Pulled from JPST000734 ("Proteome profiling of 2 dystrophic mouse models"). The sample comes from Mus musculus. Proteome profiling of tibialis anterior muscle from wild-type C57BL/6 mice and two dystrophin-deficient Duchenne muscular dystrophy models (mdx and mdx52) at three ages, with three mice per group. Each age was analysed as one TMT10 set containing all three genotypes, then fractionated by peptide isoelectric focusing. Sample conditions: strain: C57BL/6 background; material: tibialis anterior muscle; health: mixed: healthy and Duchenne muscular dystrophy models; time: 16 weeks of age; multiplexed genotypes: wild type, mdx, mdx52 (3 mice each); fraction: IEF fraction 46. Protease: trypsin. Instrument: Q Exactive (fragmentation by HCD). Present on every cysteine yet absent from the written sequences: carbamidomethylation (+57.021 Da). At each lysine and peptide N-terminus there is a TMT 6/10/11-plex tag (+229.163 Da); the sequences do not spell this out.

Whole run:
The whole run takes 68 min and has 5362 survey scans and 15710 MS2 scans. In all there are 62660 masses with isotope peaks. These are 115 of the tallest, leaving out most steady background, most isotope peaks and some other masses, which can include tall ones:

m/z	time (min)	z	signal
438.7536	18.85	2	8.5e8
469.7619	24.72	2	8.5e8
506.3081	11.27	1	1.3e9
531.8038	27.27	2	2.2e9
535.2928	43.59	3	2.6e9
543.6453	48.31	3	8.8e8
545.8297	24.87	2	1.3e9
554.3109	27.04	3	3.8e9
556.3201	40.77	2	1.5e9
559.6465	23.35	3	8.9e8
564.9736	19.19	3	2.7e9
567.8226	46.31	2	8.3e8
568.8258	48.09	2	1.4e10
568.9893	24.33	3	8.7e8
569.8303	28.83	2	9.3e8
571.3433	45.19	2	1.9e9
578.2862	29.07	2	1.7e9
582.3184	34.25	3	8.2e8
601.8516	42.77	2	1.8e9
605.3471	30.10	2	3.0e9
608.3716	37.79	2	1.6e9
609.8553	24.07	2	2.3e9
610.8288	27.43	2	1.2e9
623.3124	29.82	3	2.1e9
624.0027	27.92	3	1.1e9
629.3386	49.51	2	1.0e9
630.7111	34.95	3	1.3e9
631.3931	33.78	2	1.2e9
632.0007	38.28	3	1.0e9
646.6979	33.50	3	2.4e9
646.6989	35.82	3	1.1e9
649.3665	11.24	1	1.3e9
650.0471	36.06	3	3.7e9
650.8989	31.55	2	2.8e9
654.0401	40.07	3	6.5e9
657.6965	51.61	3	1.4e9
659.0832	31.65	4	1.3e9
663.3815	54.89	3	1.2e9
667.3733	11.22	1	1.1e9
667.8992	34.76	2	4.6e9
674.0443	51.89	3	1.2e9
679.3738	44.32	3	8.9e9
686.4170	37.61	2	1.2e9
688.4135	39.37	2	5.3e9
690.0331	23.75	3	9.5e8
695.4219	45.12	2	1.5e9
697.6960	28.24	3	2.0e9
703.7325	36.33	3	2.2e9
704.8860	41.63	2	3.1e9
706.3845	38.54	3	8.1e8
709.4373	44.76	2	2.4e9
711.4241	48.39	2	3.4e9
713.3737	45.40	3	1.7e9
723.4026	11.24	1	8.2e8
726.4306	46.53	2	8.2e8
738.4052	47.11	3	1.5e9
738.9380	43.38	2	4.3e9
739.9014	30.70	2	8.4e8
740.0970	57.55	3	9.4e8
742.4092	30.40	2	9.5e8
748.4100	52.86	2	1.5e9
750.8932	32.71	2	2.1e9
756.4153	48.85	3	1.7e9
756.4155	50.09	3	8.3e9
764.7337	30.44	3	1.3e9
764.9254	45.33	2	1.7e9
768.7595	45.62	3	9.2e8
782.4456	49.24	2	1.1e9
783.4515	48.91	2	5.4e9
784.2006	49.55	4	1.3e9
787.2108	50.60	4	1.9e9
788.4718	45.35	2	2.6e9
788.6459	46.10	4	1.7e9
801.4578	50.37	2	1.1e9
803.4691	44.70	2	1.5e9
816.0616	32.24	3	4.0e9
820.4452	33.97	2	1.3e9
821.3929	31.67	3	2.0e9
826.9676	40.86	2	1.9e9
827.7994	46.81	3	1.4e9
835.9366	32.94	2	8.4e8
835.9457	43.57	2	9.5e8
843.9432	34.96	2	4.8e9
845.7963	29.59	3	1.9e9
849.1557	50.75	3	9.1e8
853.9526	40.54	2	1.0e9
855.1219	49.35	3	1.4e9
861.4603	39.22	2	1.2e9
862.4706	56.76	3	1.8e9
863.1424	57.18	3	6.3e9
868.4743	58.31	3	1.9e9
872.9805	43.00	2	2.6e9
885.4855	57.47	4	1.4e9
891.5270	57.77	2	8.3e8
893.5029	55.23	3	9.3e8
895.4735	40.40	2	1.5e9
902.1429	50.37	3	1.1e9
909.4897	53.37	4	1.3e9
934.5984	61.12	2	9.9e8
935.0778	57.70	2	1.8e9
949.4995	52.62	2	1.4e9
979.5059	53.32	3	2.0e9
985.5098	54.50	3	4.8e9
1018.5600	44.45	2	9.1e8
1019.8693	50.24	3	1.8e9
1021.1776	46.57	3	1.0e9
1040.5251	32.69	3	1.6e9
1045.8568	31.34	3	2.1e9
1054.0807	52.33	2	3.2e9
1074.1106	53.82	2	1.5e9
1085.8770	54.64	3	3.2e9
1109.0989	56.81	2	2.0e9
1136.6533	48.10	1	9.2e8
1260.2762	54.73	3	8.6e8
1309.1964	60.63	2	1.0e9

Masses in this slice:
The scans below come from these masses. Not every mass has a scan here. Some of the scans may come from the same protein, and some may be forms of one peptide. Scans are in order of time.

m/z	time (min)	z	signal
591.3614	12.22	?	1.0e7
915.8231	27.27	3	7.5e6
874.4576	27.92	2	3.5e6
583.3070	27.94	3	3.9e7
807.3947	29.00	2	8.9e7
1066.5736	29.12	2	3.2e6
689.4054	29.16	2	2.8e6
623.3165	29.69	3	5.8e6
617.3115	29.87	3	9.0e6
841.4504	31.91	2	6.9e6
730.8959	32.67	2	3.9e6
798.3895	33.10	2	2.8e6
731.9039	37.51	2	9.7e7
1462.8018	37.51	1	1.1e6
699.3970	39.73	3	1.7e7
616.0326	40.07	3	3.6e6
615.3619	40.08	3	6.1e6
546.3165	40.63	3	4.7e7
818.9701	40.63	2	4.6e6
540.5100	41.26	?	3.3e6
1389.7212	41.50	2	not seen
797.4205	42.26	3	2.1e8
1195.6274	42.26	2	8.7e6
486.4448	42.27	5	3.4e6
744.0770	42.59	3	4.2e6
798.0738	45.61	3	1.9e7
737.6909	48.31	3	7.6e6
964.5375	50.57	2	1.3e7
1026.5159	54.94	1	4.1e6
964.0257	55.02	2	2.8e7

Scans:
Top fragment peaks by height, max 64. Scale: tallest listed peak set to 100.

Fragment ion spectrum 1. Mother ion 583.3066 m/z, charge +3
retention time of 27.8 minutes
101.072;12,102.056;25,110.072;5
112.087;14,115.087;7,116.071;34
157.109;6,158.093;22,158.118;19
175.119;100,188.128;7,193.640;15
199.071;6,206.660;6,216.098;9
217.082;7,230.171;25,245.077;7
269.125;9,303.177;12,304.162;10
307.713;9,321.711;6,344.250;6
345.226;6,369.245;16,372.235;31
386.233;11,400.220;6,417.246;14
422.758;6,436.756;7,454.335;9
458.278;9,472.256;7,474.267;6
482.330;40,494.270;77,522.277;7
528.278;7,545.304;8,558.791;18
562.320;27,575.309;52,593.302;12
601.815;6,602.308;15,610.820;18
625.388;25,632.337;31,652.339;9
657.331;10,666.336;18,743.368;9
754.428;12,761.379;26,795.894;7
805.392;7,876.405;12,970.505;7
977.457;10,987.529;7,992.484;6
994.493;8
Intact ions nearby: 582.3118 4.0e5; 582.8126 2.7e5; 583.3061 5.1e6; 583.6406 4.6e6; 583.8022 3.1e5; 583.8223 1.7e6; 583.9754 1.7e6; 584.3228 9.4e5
Potential peptides: {"RLE(+14.02)ETDESQLER": "85%"}
Protein: Titin (Ttn, A2ASS6)
Peak annotations:
101.072: immonium Q
102.056: immonium E
112.087: immonium R-NH3
157.109: y1-H2O
158.093: y1-NH3
175.119: y1
193.640: b1++
199.071: int TD-H2O
216.098: int SQ
217.082: int TD
230.171: tag ion
245.077: int DE
304.162: y2
321.711: b3++
386.233: b4++
400.220: y3-NH3
417.246: y3
436.756: b5++
482.330: b2-NH3
494.270: b6++
528.278: y4-NH3
545.304: y4
558.791: b7++
593.302: b8-H2O++
602.308: b8++
625.388: b3-NH3
632.337: y5
657.331: b9-H2O++
666.336: b9++
743.368: y6-H2O
754.428: b4-NH3
761.379: y6
876.405: y7
970.505: b6-NH3
977.457: y8
987.529: b6

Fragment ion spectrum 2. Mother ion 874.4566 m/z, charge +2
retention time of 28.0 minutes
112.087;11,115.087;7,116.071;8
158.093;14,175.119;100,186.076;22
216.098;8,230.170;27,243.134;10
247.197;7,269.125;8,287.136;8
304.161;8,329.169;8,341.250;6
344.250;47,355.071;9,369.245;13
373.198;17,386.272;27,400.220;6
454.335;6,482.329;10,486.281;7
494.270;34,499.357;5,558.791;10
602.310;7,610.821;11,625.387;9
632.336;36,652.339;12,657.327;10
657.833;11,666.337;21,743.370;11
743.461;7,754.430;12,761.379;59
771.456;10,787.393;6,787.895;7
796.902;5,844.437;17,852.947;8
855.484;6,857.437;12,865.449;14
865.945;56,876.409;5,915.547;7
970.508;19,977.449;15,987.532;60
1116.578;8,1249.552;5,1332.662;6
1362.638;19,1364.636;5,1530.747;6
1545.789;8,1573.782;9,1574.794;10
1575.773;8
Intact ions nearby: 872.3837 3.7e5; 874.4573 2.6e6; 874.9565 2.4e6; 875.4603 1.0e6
Same neutral mass as scan 1, at another charge and at about the same time. Shared peaks include that scan's b8++, b9++, y1, y2, y5, y6, y7 and y8.
Potential peptides: {"RLE(+14.02)ETDESQLER": "80%", "RLEE(+14.02)TDESQLER": "5%"}
Protein: Titin (Ttn, A2ASS6)
Peak annotations, taking the likeliest candidate:
112.087: immonium R-NH3
158.093: y1-NH3
175.119: y1
216.098: int SQ
230.170: tag ion
243.134: int LE
287.136: y2-NH3
304.161: y2
386.272: b1
400.220: y3-NH3
482.329: b2-NH3
494.270: b6++
499.357: b2
558.791: b7++
602.310: b8++
625.387: b3-NH3
632.336: y5
657.327: b9-H2O++
657.833: b9-H2O++ M+1
666.337: b9++
743.370: y6-H2O
743.461: a4
754.430: b4-NH3
761.379: y6
771.456: b4
787.393: b11++
787.895: b11++ M+1
855.484: b5-NH3
865.449: precursor-H2O++
865.945: precursor-NH3++
876.409: y7
970.508: b6-NH3
977.449: y8
987.532: b6
1116.578: b7
1249.552: y10
1362.638: y11
1545.789: a11
1573.782: b11
1574.794: b11 M+1

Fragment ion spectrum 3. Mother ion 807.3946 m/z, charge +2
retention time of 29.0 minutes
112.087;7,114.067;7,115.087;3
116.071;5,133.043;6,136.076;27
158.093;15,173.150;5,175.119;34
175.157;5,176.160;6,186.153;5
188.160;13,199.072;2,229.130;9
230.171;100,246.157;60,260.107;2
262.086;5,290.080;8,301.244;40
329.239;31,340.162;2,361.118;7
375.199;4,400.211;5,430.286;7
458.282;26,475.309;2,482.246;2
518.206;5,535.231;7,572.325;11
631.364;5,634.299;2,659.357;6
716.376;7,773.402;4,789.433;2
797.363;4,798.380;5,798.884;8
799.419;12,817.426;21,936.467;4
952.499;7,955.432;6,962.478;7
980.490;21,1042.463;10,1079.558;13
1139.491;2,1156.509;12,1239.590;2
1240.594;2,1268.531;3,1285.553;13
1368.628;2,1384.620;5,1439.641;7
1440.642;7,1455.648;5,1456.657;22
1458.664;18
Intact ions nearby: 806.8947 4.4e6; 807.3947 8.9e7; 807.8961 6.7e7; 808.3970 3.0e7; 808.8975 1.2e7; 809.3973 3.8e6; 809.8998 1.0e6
Potential peptides: {"VENSGTYVCEAR": "99%"}
Protein: Titin (Ttn, A2ASS6)
Peak annotations:
112.087: immonium R-NH3
133.043: immonium C(cam)
136.076: immonium Y
158.093: y1-NH3
175.119: y1
229.130: y2-NH3
230.171: tag ion
246.157: y2
260.107: int VC
262.086: int CE-CO
290.080: int CE
301.244: a1
329.239: b1
361.118: int CEA
375.199: y3
430.286: a2
458.282: b2
518.206: y4-NH3
535.231: y4
572.325: b3
631.364: a4
634.299: y5
659.357: b4
716.376: b5
789.433: a6
797.363: y6
798.884: precursor-NH3++
799.419: b6-H2O
817.426: b6
952.499: a7
955.432: y8
962.478: b7-H2O
980.490: b7
1042.463: y9
1079.558: b8
1139.491: y10-NH3
1156.509: y10
1239.590: b9
1240.594: b9 M+1
1268.531: y11-NH3
1285.553: y11
1368.628: b10

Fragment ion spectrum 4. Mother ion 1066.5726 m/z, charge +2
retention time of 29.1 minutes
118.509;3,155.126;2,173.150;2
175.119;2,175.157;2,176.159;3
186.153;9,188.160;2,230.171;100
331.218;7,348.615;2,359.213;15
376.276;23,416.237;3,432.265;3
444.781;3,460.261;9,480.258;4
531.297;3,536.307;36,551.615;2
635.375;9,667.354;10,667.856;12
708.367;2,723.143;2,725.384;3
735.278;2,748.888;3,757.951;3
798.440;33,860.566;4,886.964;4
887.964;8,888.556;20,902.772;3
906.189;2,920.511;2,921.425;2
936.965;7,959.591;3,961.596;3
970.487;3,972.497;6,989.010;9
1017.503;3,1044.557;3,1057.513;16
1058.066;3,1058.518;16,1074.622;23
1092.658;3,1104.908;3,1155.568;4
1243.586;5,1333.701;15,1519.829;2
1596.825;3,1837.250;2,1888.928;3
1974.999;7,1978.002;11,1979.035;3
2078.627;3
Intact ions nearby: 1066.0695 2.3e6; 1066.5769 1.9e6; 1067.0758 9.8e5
Potential peptides: {"ETAKADSGDYVCK selected as M+1": "99%"}
Protein: Titin (Ttn, A2ASS6)
Peak annotations:
230.171: tag ion
331.218: a1
359.213: b1
376.276: y1
432.265: a2
460.261: b2
531.297: b3
536.307: y2
635.375: y3
667.354: b9++
667.856: b9++ M+1
748.888: b10++
798.440: y4
860.566: a4
886.964: y12++
888.556: b4
959.591: b5
970.487: y6
1057.513: y7
1058.518: y7 M+1
1074.622: b6
1243.586: y9
1333.701: b9

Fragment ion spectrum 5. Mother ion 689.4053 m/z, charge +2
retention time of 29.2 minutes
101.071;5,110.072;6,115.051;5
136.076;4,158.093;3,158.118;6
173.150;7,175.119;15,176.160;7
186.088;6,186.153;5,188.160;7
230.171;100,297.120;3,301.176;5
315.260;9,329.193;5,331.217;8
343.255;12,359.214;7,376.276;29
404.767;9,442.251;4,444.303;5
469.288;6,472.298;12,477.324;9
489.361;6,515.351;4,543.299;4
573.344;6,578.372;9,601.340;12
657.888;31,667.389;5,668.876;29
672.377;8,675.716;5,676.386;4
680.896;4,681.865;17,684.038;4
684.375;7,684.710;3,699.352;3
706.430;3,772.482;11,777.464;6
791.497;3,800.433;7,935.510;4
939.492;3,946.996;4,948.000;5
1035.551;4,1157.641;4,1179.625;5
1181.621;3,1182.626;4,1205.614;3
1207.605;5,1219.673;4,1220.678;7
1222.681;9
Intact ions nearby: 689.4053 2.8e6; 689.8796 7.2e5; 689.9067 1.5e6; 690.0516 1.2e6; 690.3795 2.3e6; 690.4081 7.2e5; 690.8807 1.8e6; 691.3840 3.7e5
Potential peptides: {"LEEAQTTK": "99%"}
Protein: a variant or close relative of Titin (Ttn, A2ASS6)
Peak annotations:
101.071: immonium Q
230.171: tag ion
315.260: a1
343.255: b1
376.276: y1
444.303: a2
472.298: b2
477.324: y2
573.344: a3
578.372: y3
601.340: b3
672.377: b4
680.896: precursor-NH3++
706.430: y4
777.464: y5
800.433: b5
1035.551: y7

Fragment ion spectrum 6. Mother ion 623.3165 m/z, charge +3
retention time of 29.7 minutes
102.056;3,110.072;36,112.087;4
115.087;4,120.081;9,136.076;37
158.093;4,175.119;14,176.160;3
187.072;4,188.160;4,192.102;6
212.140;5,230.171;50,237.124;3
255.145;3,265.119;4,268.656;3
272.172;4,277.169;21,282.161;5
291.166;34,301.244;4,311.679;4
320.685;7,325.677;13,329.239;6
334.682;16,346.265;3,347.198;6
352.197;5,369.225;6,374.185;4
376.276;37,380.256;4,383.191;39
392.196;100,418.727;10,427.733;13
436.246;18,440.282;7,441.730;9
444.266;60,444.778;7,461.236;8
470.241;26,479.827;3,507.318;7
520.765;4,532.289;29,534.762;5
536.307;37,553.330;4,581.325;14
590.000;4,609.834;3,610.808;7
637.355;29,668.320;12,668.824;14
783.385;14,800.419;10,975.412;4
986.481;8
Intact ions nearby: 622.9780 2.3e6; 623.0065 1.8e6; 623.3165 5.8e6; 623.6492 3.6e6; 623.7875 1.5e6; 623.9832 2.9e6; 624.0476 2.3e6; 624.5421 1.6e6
Potential peptides: {"VDHSDVGEYTCK": "99%"}
Protein: Titin (Ttn, A2ASS6)
Peak annotations:
102.056: immonium E
110.072: immonium H
136.076: immonium Y
187.072: int GE
230.171: tag ion
237.124: int YT-CO
265.119: int YT
268.656: y2++
282.161: b3-H2O++
291.166: b3++
301.244: a1
325.677: b4-H2O++
329.239: b1
334.682: b4++
376.276: y1
383.191: b5-H2O++
392.196: b5++
441.730: b6++
444.266: b2
461.236: b7-H2O++
470.241: b7++
534.762: b8++
536.307: y2
553.330: a3
581.325: b3
637.355: y3
783.385: b5
800.419: y4
986.481: y6

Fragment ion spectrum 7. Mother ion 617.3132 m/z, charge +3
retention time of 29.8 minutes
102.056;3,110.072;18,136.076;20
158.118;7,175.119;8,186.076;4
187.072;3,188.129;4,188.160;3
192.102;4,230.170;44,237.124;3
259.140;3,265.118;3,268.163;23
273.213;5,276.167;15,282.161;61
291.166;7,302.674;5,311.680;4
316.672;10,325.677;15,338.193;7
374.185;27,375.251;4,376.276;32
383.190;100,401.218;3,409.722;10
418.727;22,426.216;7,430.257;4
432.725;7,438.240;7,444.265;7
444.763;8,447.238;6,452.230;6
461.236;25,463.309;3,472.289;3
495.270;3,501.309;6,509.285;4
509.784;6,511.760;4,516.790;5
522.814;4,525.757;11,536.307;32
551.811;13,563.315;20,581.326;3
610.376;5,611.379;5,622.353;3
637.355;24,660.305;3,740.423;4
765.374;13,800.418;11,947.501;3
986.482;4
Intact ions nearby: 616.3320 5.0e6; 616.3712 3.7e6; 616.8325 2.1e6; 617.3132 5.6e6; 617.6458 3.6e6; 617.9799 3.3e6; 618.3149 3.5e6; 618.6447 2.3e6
Relative to scan 6, the neutral mass is about 18.01 Da lighter. Recurring here: that scan's b2, b3, b3++, y1, y2, y3, y4 and y6. Moved by the same mass, divided by the ion's charge: scan 6's b4++ to 325.677, b5 to 765.374, b5++ to 383.190, b6++ to 432.725, b7++ to 461.236.
Potential peptides: {"VDHS(-18.01)DVGEYTCK": "60%", "VDHSD(-18.01)VGEYTCK": "15%", "VD(-18.01)HSDVGEYTCK": "10%"}
Protein: Titin (Ttn, A2ASS6)
Peak annotations, taking the likeliest candidate:
102.056: immonium E
110.072: immonium H
136.076: immonium Y
187.072: int GE
230.170: tag ion
237.124: int YT-CO
265.118: int YT
282.161: b3-H2O++
291.166: b3++
316.672: b4-H2O++
325.677: b4++
374.185: b5-H2O++
376.276: y1
383.190: b5++
432.725: b6++
444.265: b2
452.230: b7-H2O++
461.236: b7++
525.757: b8++
536.307: y2
563.315: b3-H2O
581.326: b3
637.355: y3
765.374: b5
800.418: y4
986.482: y6

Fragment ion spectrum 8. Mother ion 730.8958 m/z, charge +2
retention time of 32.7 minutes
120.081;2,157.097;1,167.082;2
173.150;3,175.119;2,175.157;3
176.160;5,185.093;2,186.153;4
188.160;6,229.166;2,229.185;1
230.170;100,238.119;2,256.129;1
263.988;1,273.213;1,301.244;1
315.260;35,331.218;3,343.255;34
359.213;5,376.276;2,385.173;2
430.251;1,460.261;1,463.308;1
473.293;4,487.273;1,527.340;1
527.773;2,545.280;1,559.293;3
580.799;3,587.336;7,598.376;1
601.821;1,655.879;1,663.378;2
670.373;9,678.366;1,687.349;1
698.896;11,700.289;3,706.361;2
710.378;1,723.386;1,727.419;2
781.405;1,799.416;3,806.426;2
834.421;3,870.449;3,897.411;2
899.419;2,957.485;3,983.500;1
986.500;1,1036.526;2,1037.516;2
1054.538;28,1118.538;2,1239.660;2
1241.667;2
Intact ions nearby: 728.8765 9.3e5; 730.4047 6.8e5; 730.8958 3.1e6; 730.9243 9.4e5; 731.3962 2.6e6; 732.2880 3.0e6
Potential peptides: {"IPSAEM(+15.99)ND(-18.01)K": "90%"}
Protein: Titin (Ttn, A2ASS6)
Peak annotations:
230.170: tag ion
238.119: int PSA-H2O
256.129: int PSA
315.260: a1
343.255: b1
376.276: y1
385.173: int PSAE
473.293: y2
527.340: b3
587.336: y3
598.376: b4
670.373: y4-CH4SO
698.896: precursor-CH4SO++
727.419: b5
799.416: y5-CH4SO
870.449: y6-CH4SO
957.485: y7-CH4SO
1054.538: y8-CH4SO
1118.538: y8

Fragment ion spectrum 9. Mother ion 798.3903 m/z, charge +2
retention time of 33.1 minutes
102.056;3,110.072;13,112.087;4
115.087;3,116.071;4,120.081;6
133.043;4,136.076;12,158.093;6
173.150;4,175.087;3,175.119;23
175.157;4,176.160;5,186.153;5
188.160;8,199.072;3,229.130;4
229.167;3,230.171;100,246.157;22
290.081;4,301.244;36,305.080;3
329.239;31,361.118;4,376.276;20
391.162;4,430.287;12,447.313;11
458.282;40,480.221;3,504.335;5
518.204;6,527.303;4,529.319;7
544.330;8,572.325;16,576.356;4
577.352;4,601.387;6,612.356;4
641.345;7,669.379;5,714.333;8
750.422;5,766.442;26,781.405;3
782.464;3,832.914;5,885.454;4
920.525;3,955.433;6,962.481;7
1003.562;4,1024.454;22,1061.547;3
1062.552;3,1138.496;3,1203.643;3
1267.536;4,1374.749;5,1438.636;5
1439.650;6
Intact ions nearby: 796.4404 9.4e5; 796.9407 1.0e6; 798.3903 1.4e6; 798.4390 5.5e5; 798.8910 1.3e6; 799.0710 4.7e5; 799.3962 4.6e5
Against scan 3, this peptide measures about 18.01 Da lighter. The peaks in common include that scan's b1, b2, b3, y1, y2 and y8. Shifted by that mass: that scan's b4 to 641.345, b7 to 962.481, b8 to 1061.547, y9 to 1024.454, y10 to 1138.496.
Potential peptides: {"VENS(-18.01)GTYVCEAR": "90%"}
Protein: Titin (Ttn, A2ASS6)
Peak annotations:
102.056: immonium E
112.087: immonium R-NH3
133.043: immonium C(cam)
136.076: immonium Y
158.093: y1-NH3
175.119: y1
229.130: y2-NH3
230.171: tag ion
246.157: y2
290.081: int CE
301.244: a1
329.239: b1
361.118: int CEA
391.162: int S(-18.01)GTY
430.287: a2
458.282: b2
518.204: y4-NH3
544.330: a3
572.325: b3
641.345: b4
781.405: b6-H2O
955.433: y8
962.481: b7
1024.454: y9
1061.547: b8
1062.552: b8 M+1
1138.496: y10
1267.536: y11

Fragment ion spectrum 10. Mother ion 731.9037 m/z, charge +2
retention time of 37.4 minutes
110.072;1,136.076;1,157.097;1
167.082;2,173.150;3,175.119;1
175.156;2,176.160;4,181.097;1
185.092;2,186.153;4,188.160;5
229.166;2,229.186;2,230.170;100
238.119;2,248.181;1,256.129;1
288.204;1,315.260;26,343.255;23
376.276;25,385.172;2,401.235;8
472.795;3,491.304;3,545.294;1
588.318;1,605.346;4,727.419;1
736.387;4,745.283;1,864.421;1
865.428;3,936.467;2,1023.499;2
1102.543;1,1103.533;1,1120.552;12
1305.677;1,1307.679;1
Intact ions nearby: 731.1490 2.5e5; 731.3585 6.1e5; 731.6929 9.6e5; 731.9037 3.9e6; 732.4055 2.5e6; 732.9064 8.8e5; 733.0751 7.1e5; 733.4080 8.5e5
Compared with scan 8, the neutral mass is about 2.02 Da heavier. Recurring here: scan 8's b1, b5 and y1. Shifted by that mass: scan 8's y8 to 1120.552.
Potential peptides: {"IPSAEMNDK": "99%"}
Protein: Titin (Ttn, A2ASS6)
Peak annotations:
157.097: int PS-CO
167.082: int PS-H2O
185.092: int PS
230.170: tag ion
238.119: int PSA-H2O
256.129: int PSA
315.260: a1
343.255: b1
376.276: y1
385.172: int PSAE
491.304: y2
588.318: y3-NH3
605.346: y3
727.419: b5
736.387: y4
865.428: y5
936.467: y6
1023.499: y7
1102.543: y8-H2O
1103.533: y8-NH3
1120.552: y8

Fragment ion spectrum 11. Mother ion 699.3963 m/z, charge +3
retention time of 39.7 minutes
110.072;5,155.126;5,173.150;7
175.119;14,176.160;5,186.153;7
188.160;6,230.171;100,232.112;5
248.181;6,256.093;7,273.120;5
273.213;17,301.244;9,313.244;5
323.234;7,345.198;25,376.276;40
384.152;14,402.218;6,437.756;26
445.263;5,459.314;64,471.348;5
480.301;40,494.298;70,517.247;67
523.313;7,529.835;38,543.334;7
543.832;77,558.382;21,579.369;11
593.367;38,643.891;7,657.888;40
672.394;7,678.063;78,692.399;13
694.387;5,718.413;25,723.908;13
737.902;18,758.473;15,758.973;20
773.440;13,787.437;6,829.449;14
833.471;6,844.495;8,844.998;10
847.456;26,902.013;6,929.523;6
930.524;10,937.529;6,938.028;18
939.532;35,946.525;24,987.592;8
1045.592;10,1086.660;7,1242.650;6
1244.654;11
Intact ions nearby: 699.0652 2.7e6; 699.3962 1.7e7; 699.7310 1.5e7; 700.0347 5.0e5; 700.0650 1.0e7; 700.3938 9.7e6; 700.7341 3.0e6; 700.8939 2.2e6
Potential peptides: {"DGDKLVVECVM(+15.99)K": "99%"}
Protein: Fatty acid-binding protein, adipocyte (Fabp4, P04117)
Peak annotations:
230.171: tag ion
345.198: b1
376.276: y1
402.218: b2
437.756: b4++
459.314: y2-CH4SO
494.298: b5++
517.247: b3
523.313: y2
543.832: b6++
558.382: y3-CH4SO
593.367: b7++
657.888: b8++
678.063: precursor-CH4SO+++
718.413: y4-CH4SO
737.902: b9++
787.437: b10++
847.456: y5-CH4SO
946.525: y6-CH4SO
987.592: b5
1045.592: y7-CH4SO
1086.660: b6

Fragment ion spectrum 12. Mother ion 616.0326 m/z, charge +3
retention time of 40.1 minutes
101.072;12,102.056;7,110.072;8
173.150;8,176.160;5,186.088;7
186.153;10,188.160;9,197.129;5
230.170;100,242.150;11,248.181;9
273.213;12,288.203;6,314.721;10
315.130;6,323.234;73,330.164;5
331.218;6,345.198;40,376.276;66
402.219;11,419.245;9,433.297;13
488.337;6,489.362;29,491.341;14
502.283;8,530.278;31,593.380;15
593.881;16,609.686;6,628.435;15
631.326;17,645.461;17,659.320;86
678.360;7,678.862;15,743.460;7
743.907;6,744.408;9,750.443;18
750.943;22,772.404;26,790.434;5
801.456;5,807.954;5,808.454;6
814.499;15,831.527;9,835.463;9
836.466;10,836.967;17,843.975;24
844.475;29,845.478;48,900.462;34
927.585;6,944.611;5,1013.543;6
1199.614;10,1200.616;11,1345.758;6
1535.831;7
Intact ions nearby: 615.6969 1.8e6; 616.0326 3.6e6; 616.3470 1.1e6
Potential peptides: {"DGQELQIADRIK selected as M+2": "99%"}
Protein: Titin (Ttn, A2ASS6)
Peak annotations:
101.072: immonium Q
102.056: immonium E
186.088: int GQ
230.170: tag ion
242.150: int LQ
314.721: y3-NH3++
315.130: int GQE
323.234: y3++
345.198: b1
376.276: y1
402.219: b2
489.362: y2
502.283: a3
530.278: b3
593.380: y8++
593.881: y8++ M+1
609.686: precursor-NH3+++
628.435: y3-NH3
631.326: a4
645.461: y3
659.320: b4
678.360: b10++
678.862: b10++ M+1
743.460: y4-NH3
744.408: a5
750.443: y11++
750.943: y11++ M+1
772.404: b5
814.499: y5-NH3
831.527: y5
900.462: b6
927.585: y6-NH3
944.611: y6
1013.543: b7
1199.614: b9
1200.616: b9 M+1

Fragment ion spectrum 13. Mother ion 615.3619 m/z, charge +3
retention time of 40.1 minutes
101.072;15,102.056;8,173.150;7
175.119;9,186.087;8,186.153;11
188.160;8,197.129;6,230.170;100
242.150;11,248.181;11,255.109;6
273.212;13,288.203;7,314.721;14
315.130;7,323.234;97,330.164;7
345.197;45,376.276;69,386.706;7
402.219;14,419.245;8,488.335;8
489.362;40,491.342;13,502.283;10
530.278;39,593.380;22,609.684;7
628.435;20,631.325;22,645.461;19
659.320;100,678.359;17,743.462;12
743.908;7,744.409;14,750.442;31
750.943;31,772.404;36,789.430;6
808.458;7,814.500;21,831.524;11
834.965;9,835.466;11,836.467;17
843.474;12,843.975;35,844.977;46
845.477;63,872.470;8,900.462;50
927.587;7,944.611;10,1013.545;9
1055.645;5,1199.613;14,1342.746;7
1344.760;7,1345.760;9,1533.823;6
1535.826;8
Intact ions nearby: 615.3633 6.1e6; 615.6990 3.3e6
Potential peptides: {"DGQELQIADRIK": "99%"}
Protein: Titin (Ttn, A2ASS6)
Peak annotations:
101.072: immonium Q
102.056: immonium E
186.087: int GQ
230.170: tag ion
242.150: int LQ
314.721: y3-NH3++
315.130: int GQE
323.234: y3++
345.197: b1
376.276: y1
402.219: b2
489.362: y2
502.283: a3
530.278: b3
593.380: y8++
609.684: precursor-NH3+++
628.435: y3-NH3
631.325: a4
645.461: y3
659.320: b4
678.359: b10++
743.462: y4-NH3
744.409: a5
750.442: y11++
750.943: y11++ M+1
772.404: b5
814.500: y5-NH3
831.524: y5
872.470: a6
900.462: b6
927.587: y6-NH3
944.611: y6
1013.545: b7
1055.645: y7-NH3
1199.613: b9

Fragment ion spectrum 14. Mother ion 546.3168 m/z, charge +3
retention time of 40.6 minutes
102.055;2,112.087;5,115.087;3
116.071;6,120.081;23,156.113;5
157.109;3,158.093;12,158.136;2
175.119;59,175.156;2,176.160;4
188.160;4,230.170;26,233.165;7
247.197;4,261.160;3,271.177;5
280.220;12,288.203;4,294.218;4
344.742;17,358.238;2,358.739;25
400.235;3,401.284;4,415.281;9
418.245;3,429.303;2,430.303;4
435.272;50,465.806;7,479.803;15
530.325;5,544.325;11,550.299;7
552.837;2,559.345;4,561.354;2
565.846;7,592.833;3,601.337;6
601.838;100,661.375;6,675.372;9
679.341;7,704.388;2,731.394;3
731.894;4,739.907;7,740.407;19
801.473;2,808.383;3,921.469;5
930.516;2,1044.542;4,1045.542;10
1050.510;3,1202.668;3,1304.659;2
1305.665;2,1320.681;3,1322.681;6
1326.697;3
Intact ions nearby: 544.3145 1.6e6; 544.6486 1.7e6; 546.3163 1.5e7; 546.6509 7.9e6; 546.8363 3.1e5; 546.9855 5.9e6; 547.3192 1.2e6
Potential peptides: {"KELEEDFIR": "99%"}
Protein: Coactosin-like protein (Cotl1, Q9CQI6)
Peak annotations:
102.055: immonium E
112.087: immonium R-NH3
120.081: immonium F
157.109: y1-H2O
158.093: y1-NH3
175.119: y1
230.170: tag ion
233.165: int FI-CO
261.160: int FI
271.177: y2-NH3
288.203: y2
294.218: b1++
358.739: b2++
415.281: b3++
418.245: y3-NH3
435.272: y3
479.803: b4++
544.325: b5++
550.299: y4
592.833: b6-H2O++
601.838: b6++
675.372: b7++
679.341: y5
808.383: y6
921.469: y7
1050.510: y8
1202.668: b6

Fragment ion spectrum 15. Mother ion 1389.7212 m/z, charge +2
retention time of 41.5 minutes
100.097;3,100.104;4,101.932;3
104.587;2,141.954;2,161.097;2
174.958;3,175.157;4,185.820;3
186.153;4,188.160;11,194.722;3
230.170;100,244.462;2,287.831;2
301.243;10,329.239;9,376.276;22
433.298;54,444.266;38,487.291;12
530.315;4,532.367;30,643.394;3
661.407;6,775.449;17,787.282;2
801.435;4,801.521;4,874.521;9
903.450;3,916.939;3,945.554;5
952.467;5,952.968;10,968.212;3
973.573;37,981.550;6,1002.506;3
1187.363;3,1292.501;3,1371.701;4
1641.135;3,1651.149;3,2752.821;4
Potential peptides: {"VDKGDSGQYTCYAVNEVGK selected as M+1": "80%", "VDKGDSGQ(+0.98)YTCYAVNEVGK": "5%"}
Protein: Titin (Ttn, A2ASS6)
Peak annotations, taking the likeliest candidate:
230.170: tag ion
301.243: a1
329.239: b1
376.276: y1
433.298: y2
444.266: b2
530.315: int DKG
532.367: y3
643.394: y4-H2O
661.407: y4
775.449: y5
801.521: b3
874.521: y6
945.554: y7
952.467: b13++
952.968: b13++ M+1
973.573: b5

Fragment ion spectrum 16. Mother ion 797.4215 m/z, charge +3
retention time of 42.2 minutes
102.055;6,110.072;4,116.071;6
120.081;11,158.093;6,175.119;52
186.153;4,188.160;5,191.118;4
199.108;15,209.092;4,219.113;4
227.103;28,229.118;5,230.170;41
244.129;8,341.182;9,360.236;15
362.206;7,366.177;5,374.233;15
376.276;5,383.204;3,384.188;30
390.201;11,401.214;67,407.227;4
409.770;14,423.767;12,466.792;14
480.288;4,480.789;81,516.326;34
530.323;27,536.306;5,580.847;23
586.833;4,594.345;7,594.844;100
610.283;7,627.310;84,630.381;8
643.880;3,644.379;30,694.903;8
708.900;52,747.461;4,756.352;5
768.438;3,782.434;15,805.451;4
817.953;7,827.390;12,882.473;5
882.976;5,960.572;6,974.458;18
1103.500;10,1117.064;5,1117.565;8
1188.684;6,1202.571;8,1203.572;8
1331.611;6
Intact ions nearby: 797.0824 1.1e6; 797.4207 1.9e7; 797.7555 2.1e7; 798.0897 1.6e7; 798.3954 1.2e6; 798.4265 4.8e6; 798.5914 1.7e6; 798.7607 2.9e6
Potential peptides: {"CKVNVEVEFAEPEPER": "99%"}
Protein: Titin (Ttn, A2ASS6)
Peak annotations:
102.055: immonium E
120.081: immonium F
158.093: y1-NH3
175.119: y1
191.118: int FA-CO
199.108: int EP-CO
209.092: int EP-H2O
219.113: int FA
227.103: int EP
229.118: int VE
230.170: tag ion
362.206: a1
374.233: b2++
383.204: y3-H2O
384.188: y3-NH3
390.201: b1
401.214: y3
423.767: b3++
480.789: b4++
530.323: b5++
594.844: b6++
610.283: y5-NH3
627.310: y5
644.379: b7++
708.900: b8++
747.461: b2
756.352: y6
782.434: b9++
817.953: b10++
827.390: y7
882.473: b11++
882.976: b11++ M+1
960.572: b4
974.458: y8
1103.500: y9
1188.684: b6
1202.571: y10
1203.572: y10 M+1
1331.611: y11

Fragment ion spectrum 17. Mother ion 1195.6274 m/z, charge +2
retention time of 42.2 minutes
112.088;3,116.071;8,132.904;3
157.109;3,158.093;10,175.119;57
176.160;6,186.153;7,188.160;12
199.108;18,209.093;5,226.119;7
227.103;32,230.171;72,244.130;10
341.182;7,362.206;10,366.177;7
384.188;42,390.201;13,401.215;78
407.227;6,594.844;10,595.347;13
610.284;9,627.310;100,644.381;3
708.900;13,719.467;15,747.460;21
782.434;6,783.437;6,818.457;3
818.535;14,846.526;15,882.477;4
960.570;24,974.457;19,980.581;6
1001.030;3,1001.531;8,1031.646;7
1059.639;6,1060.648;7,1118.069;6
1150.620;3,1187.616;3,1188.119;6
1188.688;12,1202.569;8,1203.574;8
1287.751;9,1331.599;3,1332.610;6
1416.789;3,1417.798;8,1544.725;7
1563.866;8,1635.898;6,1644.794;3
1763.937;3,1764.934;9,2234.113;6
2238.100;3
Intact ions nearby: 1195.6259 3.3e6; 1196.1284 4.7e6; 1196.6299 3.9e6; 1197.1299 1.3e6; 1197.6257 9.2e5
Same neutral mass as scan 16, at another charge and at about the same time. Shared peaks include that scan's b8++, b9++, b11++, y1, y3, y5, y8 and y10.
Potential peptides: {"CKVNVEVEFAEPEPER": "99%"}
Protein: Titin (Ttn, A2ASS6)
Peak annotations:
112.088: immonium R-NH3
157.109: y1-H2O
158.093: y1-NH3
175.119: y1
199.108: int EP-CO
209.093: int EP-H2O
227.103: int EP
230.171: tag ion
362.206: a1
384.188: y3-NH3
390.201: b1
401.215: y3
610.284: y5-NH3
627.310: y5
708.900: b8++
719.467: a2
747.460: b2
782.434: b9++
818.535: a3
846.526: b3
882.477: b11++
960.570: b4
974.457: y8
1001.030: y15++
1031.646: a5
1059.639: b5
1060.648: b5 M+1
1188.688: b6
1202.569: y10
1203.574: y10 M+1
1287.751: b7
1416.789: b8
1544.725: y13
1563.866: b9
1763.937: b11

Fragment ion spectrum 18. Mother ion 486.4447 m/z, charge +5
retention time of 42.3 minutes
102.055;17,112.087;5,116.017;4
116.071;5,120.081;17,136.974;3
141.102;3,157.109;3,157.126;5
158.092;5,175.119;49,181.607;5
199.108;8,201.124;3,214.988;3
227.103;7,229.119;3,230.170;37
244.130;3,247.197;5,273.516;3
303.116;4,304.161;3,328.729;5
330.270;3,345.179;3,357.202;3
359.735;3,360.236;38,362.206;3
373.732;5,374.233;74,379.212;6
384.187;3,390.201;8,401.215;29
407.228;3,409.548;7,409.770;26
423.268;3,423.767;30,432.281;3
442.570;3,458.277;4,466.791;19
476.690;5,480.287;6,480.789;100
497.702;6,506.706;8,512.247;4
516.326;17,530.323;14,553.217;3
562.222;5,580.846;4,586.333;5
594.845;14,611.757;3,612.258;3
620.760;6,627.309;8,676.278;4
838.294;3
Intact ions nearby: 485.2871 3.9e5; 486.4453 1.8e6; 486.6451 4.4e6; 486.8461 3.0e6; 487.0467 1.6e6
Against scan 16, this peptide measures about 37.94 Da heavier. The peaks in common include scan 16's b2++, b3++, b4++, b5++, b6++, y1, y3 and y5.
Potential peptides: {"CKVNVEVEFAEPEPER, carrying a calcium ion in place of two protons (+37.947 Da) at an undetermined site": "90%"}
Protein: Titin (Ttn, A2ASS6)
Peak annotations:
102.055: immonium E
112.087: immonium R-NH3
120.081: immonium F
157.109: y1-H2O
158.092: y1-NH3
175.119: y1
199.108: int PE-CO
201.124: int VE-CO
227.103: int PE
229.119: int VE
230.170: tag ion
304.161: y2
362.206: a1
374.233: b2++
384.187: y3-NH3
390.201: b1
401.215: y3
423.767: b3++
480.789: b4++
497.702: y8-H2O++
506.706: y8++
512.247: y4-H2O
530.323: b5++
562.222: y9-H2O++
586.333: b6-NH3++
594.845: b6++
611.757: y10-H2O++
612.258: y10-H2O++ M+1
620.760: y10++
627.309: y5
676.278: y11-H2O++

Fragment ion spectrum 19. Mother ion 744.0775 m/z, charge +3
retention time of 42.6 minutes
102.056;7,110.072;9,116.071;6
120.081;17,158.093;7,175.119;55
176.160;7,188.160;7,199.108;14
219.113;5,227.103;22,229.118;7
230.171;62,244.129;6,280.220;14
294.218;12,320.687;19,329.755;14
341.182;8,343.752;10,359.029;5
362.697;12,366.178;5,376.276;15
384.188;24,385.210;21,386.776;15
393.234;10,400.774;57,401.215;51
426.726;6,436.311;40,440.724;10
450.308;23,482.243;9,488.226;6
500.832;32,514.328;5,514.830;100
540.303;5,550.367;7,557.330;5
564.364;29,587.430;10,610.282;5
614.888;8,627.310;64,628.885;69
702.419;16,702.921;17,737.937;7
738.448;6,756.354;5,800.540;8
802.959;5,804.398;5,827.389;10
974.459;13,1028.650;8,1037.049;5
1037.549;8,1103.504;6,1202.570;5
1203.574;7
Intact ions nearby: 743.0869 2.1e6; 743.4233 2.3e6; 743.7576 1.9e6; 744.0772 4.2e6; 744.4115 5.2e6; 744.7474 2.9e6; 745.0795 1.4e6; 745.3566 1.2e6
Against scan 17, this peptide measures about 160.03 Da lighter. Shared peaks include scan 17's y1, y3, y5, y8 and y10. Moved by the same mass, divided by the ion's charge: that scan's b2 to 587.430 (b1 here), b4 to 800.540 (b3 here), b6 to 1028.650 (b5 here), b8++ to 628.885 (b7++ here), b9++ to 702.419 (b8++ here).
Potential peptides: {"KVNVEVEFAEPEPER": "99%"}
Protein: Titin (Ttn, A2ASS6)
Peak annotations:
102.056: immonium E
120.081: immonium F
158.093: y1-NH3
175.119: y1
199.108: int EP-CO
219.113: int FA
227.103: int EP
229.118: int VE
230.171: tag ion
294.218: b1++
343.752: b2++
384.188: y3-NH3
400.774: b3++
401.215: y3
450.308: b4++
514.830: b5++
564.364: b6++
587.430: b1
610.282: y5-NH3
627.310: y5
628.885: b7++
702.419: b8++
702.921: b8++ M+1
737.937: b9++
756.354: y6
800.540: b3
827.389: y7
974.459: y8
1028.650: b5
1103.504: y9
1202.570: y10
1203.574: y10 M+1

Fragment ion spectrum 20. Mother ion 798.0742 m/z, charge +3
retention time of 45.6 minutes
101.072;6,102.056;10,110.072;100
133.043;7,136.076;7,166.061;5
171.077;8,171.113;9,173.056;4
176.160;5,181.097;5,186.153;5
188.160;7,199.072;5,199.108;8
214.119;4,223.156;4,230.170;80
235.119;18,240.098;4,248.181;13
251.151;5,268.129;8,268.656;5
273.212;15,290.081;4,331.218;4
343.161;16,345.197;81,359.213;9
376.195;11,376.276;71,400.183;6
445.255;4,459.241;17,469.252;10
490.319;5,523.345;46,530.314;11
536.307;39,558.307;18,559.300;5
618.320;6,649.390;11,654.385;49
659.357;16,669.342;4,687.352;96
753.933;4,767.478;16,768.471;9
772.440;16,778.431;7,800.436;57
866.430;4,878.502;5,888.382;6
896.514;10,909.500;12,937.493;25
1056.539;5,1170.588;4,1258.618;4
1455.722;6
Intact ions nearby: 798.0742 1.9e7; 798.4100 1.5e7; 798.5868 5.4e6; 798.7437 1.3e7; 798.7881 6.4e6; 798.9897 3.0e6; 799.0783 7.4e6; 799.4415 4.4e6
Potential peptides: {"N(+0.98)NVEIHPTSNCEIMFK": "98%"}
Protein: Titin (Ttn, A2ASS6)
Peak annotations:
102.056: immonium E
110.072: immonium H
133.043: immonium C(cam)
171.113: int PT-CO
181.097: int PT-H2O
199.108: int PT
214.119: int NV
223.156: int IH-CO
230.170: tag ion
235.119: int HP
251.151: int IH
290.081: int CE
343.161: int NVE
345.197: b1
376.276: y1
400.183: int PTSN
459.241: b2
469.252: b6++
523.345: y2
530.314: a3
558.307: b3
559.300: b8-H2O++
654.385: y3
659.357: a4
669.342: b4-H2O
687.352: b4
772.440: a5
800.436: b5
878.502: y5-H2O
896.514: y5
909.500: a6
937.493: b6
1056.539: y6
1170.588: y7
1455.722: y10

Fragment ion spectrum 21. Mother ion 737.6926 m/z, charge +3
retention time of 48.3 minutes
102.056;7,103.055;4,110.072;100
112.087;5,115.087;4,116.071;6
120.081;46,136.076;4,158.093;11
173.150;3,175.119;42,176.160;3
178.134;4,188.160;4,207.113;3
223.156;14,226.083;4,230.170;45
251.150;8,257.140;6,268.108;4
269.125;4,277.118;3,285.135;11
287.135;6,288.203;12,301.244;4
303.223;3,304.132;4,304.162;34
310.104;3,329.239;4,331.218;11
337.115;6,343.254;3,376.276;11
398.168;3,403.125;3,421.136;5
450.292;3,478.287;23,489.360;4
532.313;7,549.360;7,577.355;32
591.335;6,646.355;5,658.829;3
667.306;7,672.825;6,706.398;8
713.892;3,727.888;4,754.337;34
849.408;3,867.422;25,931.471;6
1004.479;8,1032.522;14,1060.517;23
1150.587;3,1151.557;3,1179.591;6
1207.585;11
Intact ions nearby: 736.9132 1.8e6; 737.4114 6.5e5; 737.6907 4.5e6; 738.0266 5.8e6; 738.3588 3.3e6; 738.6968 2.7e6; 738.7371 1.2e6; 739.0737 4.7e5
Potential peptides: {"TFVED(-18.01)QEFHISSFEER": "85%"}
Protein: Titin (Ttn, A2ASS6)
Peak annotations:
102.056: immonium E
110.072: immonium H
112.087: immonium R-NH3
120.081: immonium F
158.093: y1-NH3
175.119: y1
223.156: int HI-CO
226.083: int D(-18.01)Q
230.170: tag ion
251.150: int HI
257.140: int FH-CO
277.118: int EF
285.135: int FH
287.135: y2-NH3
303.223: a1
304.162: y2
331.218: b1
450.292: a2
478.287: b2
549.360: a3
577.355: b3
667.306: y5
672.825: b9++
706.398: b4
754.337: y6
849.408: y7-H2O
867.422: y7
931.471: b6
1004.479: y8
1032.522: a7
1060.517: b7
1151.557: y9
1179.591: a8
1207.585: b8

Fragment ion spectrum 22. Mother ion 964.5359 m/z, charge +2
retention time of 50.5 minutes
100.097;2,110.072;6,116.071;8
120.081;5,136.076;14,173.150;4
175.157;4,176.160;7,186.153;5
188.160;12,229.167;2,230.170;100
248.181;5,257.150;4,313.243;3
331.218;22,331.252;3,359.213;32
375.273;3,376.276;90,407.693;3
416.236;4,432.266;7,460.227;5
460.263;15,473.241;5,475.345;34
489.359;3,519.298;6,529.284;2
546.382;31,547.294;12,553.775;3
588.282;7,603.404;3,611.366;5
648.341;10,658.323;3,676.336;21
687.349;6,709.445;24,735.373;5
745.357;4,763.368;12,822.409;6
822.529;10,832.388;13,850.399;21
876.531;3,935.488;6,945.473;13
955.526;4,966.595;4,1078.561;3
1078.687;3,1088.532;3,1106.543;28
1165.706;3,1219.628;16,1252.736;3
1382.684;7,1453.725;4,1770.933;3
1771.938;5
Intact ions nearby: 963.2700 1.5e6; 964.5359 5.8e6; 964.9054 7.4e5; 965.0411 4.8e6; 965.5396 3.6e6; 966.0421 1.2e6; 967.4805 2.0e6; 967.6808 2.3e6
Potential peptides: {"ETSESSLE(+14.02)LYAVK": "90%"}
Protein: Titin (Ttn, A2ASS6)
Peak annotations:
136.076: immonium Y
230.170: tag ion
257.150: int LE(+14.02)
331.218: a1
359.213: b1
376.276: y1
432.266: a2
460.263: b2
475.345: y2
519.298: a3
529.284: b3-H2O
546.382: y3
547.294: b3
648.341: a4
658.323: b4-H2O
676.336: b4
709.445: y4
735.373: a5
745.357: b5-H2O
763.368: b5
822.409: a6
822.529: y5
832.388: b6-H2O
850.399: b6
945.473: b7-H2O
955.526: precursor-H2O++
1088.532: b8-H2O
1106.543: b8
1165.706: y8
1219.628: b9
1252.736: y9
1382.684: b10
1453.725: b11

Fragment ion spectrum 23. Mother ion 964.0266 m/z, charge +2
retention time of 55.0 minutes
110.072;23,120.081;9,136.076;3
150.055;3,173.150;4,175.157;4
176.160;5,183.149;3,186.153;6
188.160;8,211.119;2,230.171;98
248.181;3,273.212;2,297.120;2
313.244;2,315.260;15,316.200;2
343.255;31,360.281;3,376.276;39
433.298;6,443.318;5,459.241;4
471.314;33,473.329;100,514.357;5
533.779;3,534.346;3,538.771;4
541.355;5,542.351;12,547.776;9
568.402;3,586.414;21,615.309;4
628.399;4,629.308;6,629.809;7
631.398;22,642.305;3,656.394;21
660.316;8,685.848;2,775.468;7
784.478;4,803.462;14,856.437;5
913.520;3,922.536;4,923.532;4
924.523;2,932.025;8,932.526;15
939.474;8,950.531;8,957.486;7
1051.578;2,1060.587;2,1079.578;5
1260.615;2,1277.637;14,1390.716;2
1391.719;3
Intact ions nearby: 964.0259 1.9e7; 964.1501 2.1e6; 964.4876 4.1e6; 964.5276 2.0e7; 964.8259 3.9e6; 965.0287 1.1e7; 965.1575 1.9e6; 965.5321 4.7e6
Potential peptides: {"LQANFFEM(+15.99)DIPK": "99%"}
Protein: Protein argonaute-2 (Ago2, Q8CJG0)
Peak annotations:
120.081: immonium F
230.171: tag ion
315.260: a1
343.255: b1
376.276: y1
443.318: a2
471.314: b2
473.329: y2
514.357: a3
542.351: b3
568.402: y3-H2O
586.414: y3
628.399: a4
656.394: b4
775.468: a5
784.478: y5-CH4SO
803.462: b5
913.520: y6-CH4SO
922.536: a6
932.025: precursor-CH4SO++
932.526: b6-H2O
950.531: b6
1051.578: a7
1060.587: y7-CH4SO
1079.578: b7
1277.637: b9-CH4SO
1390.716: b10-CH4SO
1391.719: b10-CH4SO M+1

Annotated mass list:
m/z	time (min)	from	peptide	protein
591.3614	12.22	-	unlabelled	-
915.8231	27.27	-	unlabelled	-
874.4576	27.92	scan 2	RLE(+14.02)ETDESQLER (site uncertain)	Ttn
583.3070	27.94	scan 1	RLE(+14.02)ETDESQLER	Ttn
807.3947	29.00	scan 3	VENSGTYVCEAR	Ttn
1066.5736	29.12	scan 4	ETAKADSGDYVCK selected as M+1	Ttn
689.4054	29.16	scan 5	LEEAQTTK	a variant or close relative of Ttn
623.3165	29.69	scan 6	VDHSDVGEYTCK	Ttn
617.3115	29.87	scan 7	VDHS(-18.01)DVGEYTCK (site uncertain)	Ttn
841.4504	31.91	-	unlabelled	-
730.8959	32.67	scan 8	IPSAEM(+15.99)ND(-18.01)K	Ttn
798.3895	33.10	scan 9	VENS(-18.01)GTYVCEAR	Ttn
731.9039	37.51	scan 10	IPSAEMNDK	Ttn
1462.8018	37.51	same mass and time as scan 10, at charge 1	IPSAEMNDK	Ttn
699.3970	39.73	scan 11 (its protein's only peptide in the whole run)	DGDKLVVECVM(+15.99)K	Fabp4 (rests on one peptide)
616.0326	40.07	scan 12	DGQELQIADRIK selected as M+2	Ttn
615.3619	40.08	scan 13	DGQELQIADRIK	Ttn
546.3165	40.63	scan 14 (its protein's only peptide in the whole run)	KELEEDFIR	Cotl1 (rests on one peptide)
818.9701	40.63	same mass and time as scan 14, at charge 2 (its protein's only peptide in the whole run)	KELEEDFIR	Cotl1 (rests on one peptide)
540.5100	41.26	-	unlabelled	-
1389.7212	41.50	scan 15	VDKGDSGQYTCYAVNEVGK selected as M+1 (uncertain)	Ttn
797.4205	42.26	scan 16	CKVNVEVEFAEPEPER	Ttn
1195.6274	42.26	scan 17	CKVNVEVEFAEPEPER	Ttn
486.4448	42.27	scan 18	CKVNVEVEFAEPEPER with a calcium ion in place of two protons (+37.947 Da); the site is not settled	Ttn
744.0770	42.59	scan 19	KVNVEVEFAEPEPER	Ttn
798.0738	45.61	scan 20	N(+0.98)NVEIHPTSNCEIMFK	Ttn
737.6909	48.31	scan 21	TFVED(-18.01)QEFHISSFEER	Ttn
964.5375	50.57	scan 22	ETSESSLE(+14.02)LYAVK	Ttn
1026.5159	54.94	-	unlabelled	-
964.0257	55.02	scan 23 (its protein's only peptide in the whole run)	LQANFFEM(+15.99)DIPK	Ago2 (rests on one peptide)

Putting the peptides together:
- Scans 1, 2, 3, 4, 5, 6, 7, 8, 9, 10, 12, 13, 15, 16, 17, 18, 19, 20, 21 and 22: 13 peptides of Titin (Ttn, A2ASS6) or of its close relatives.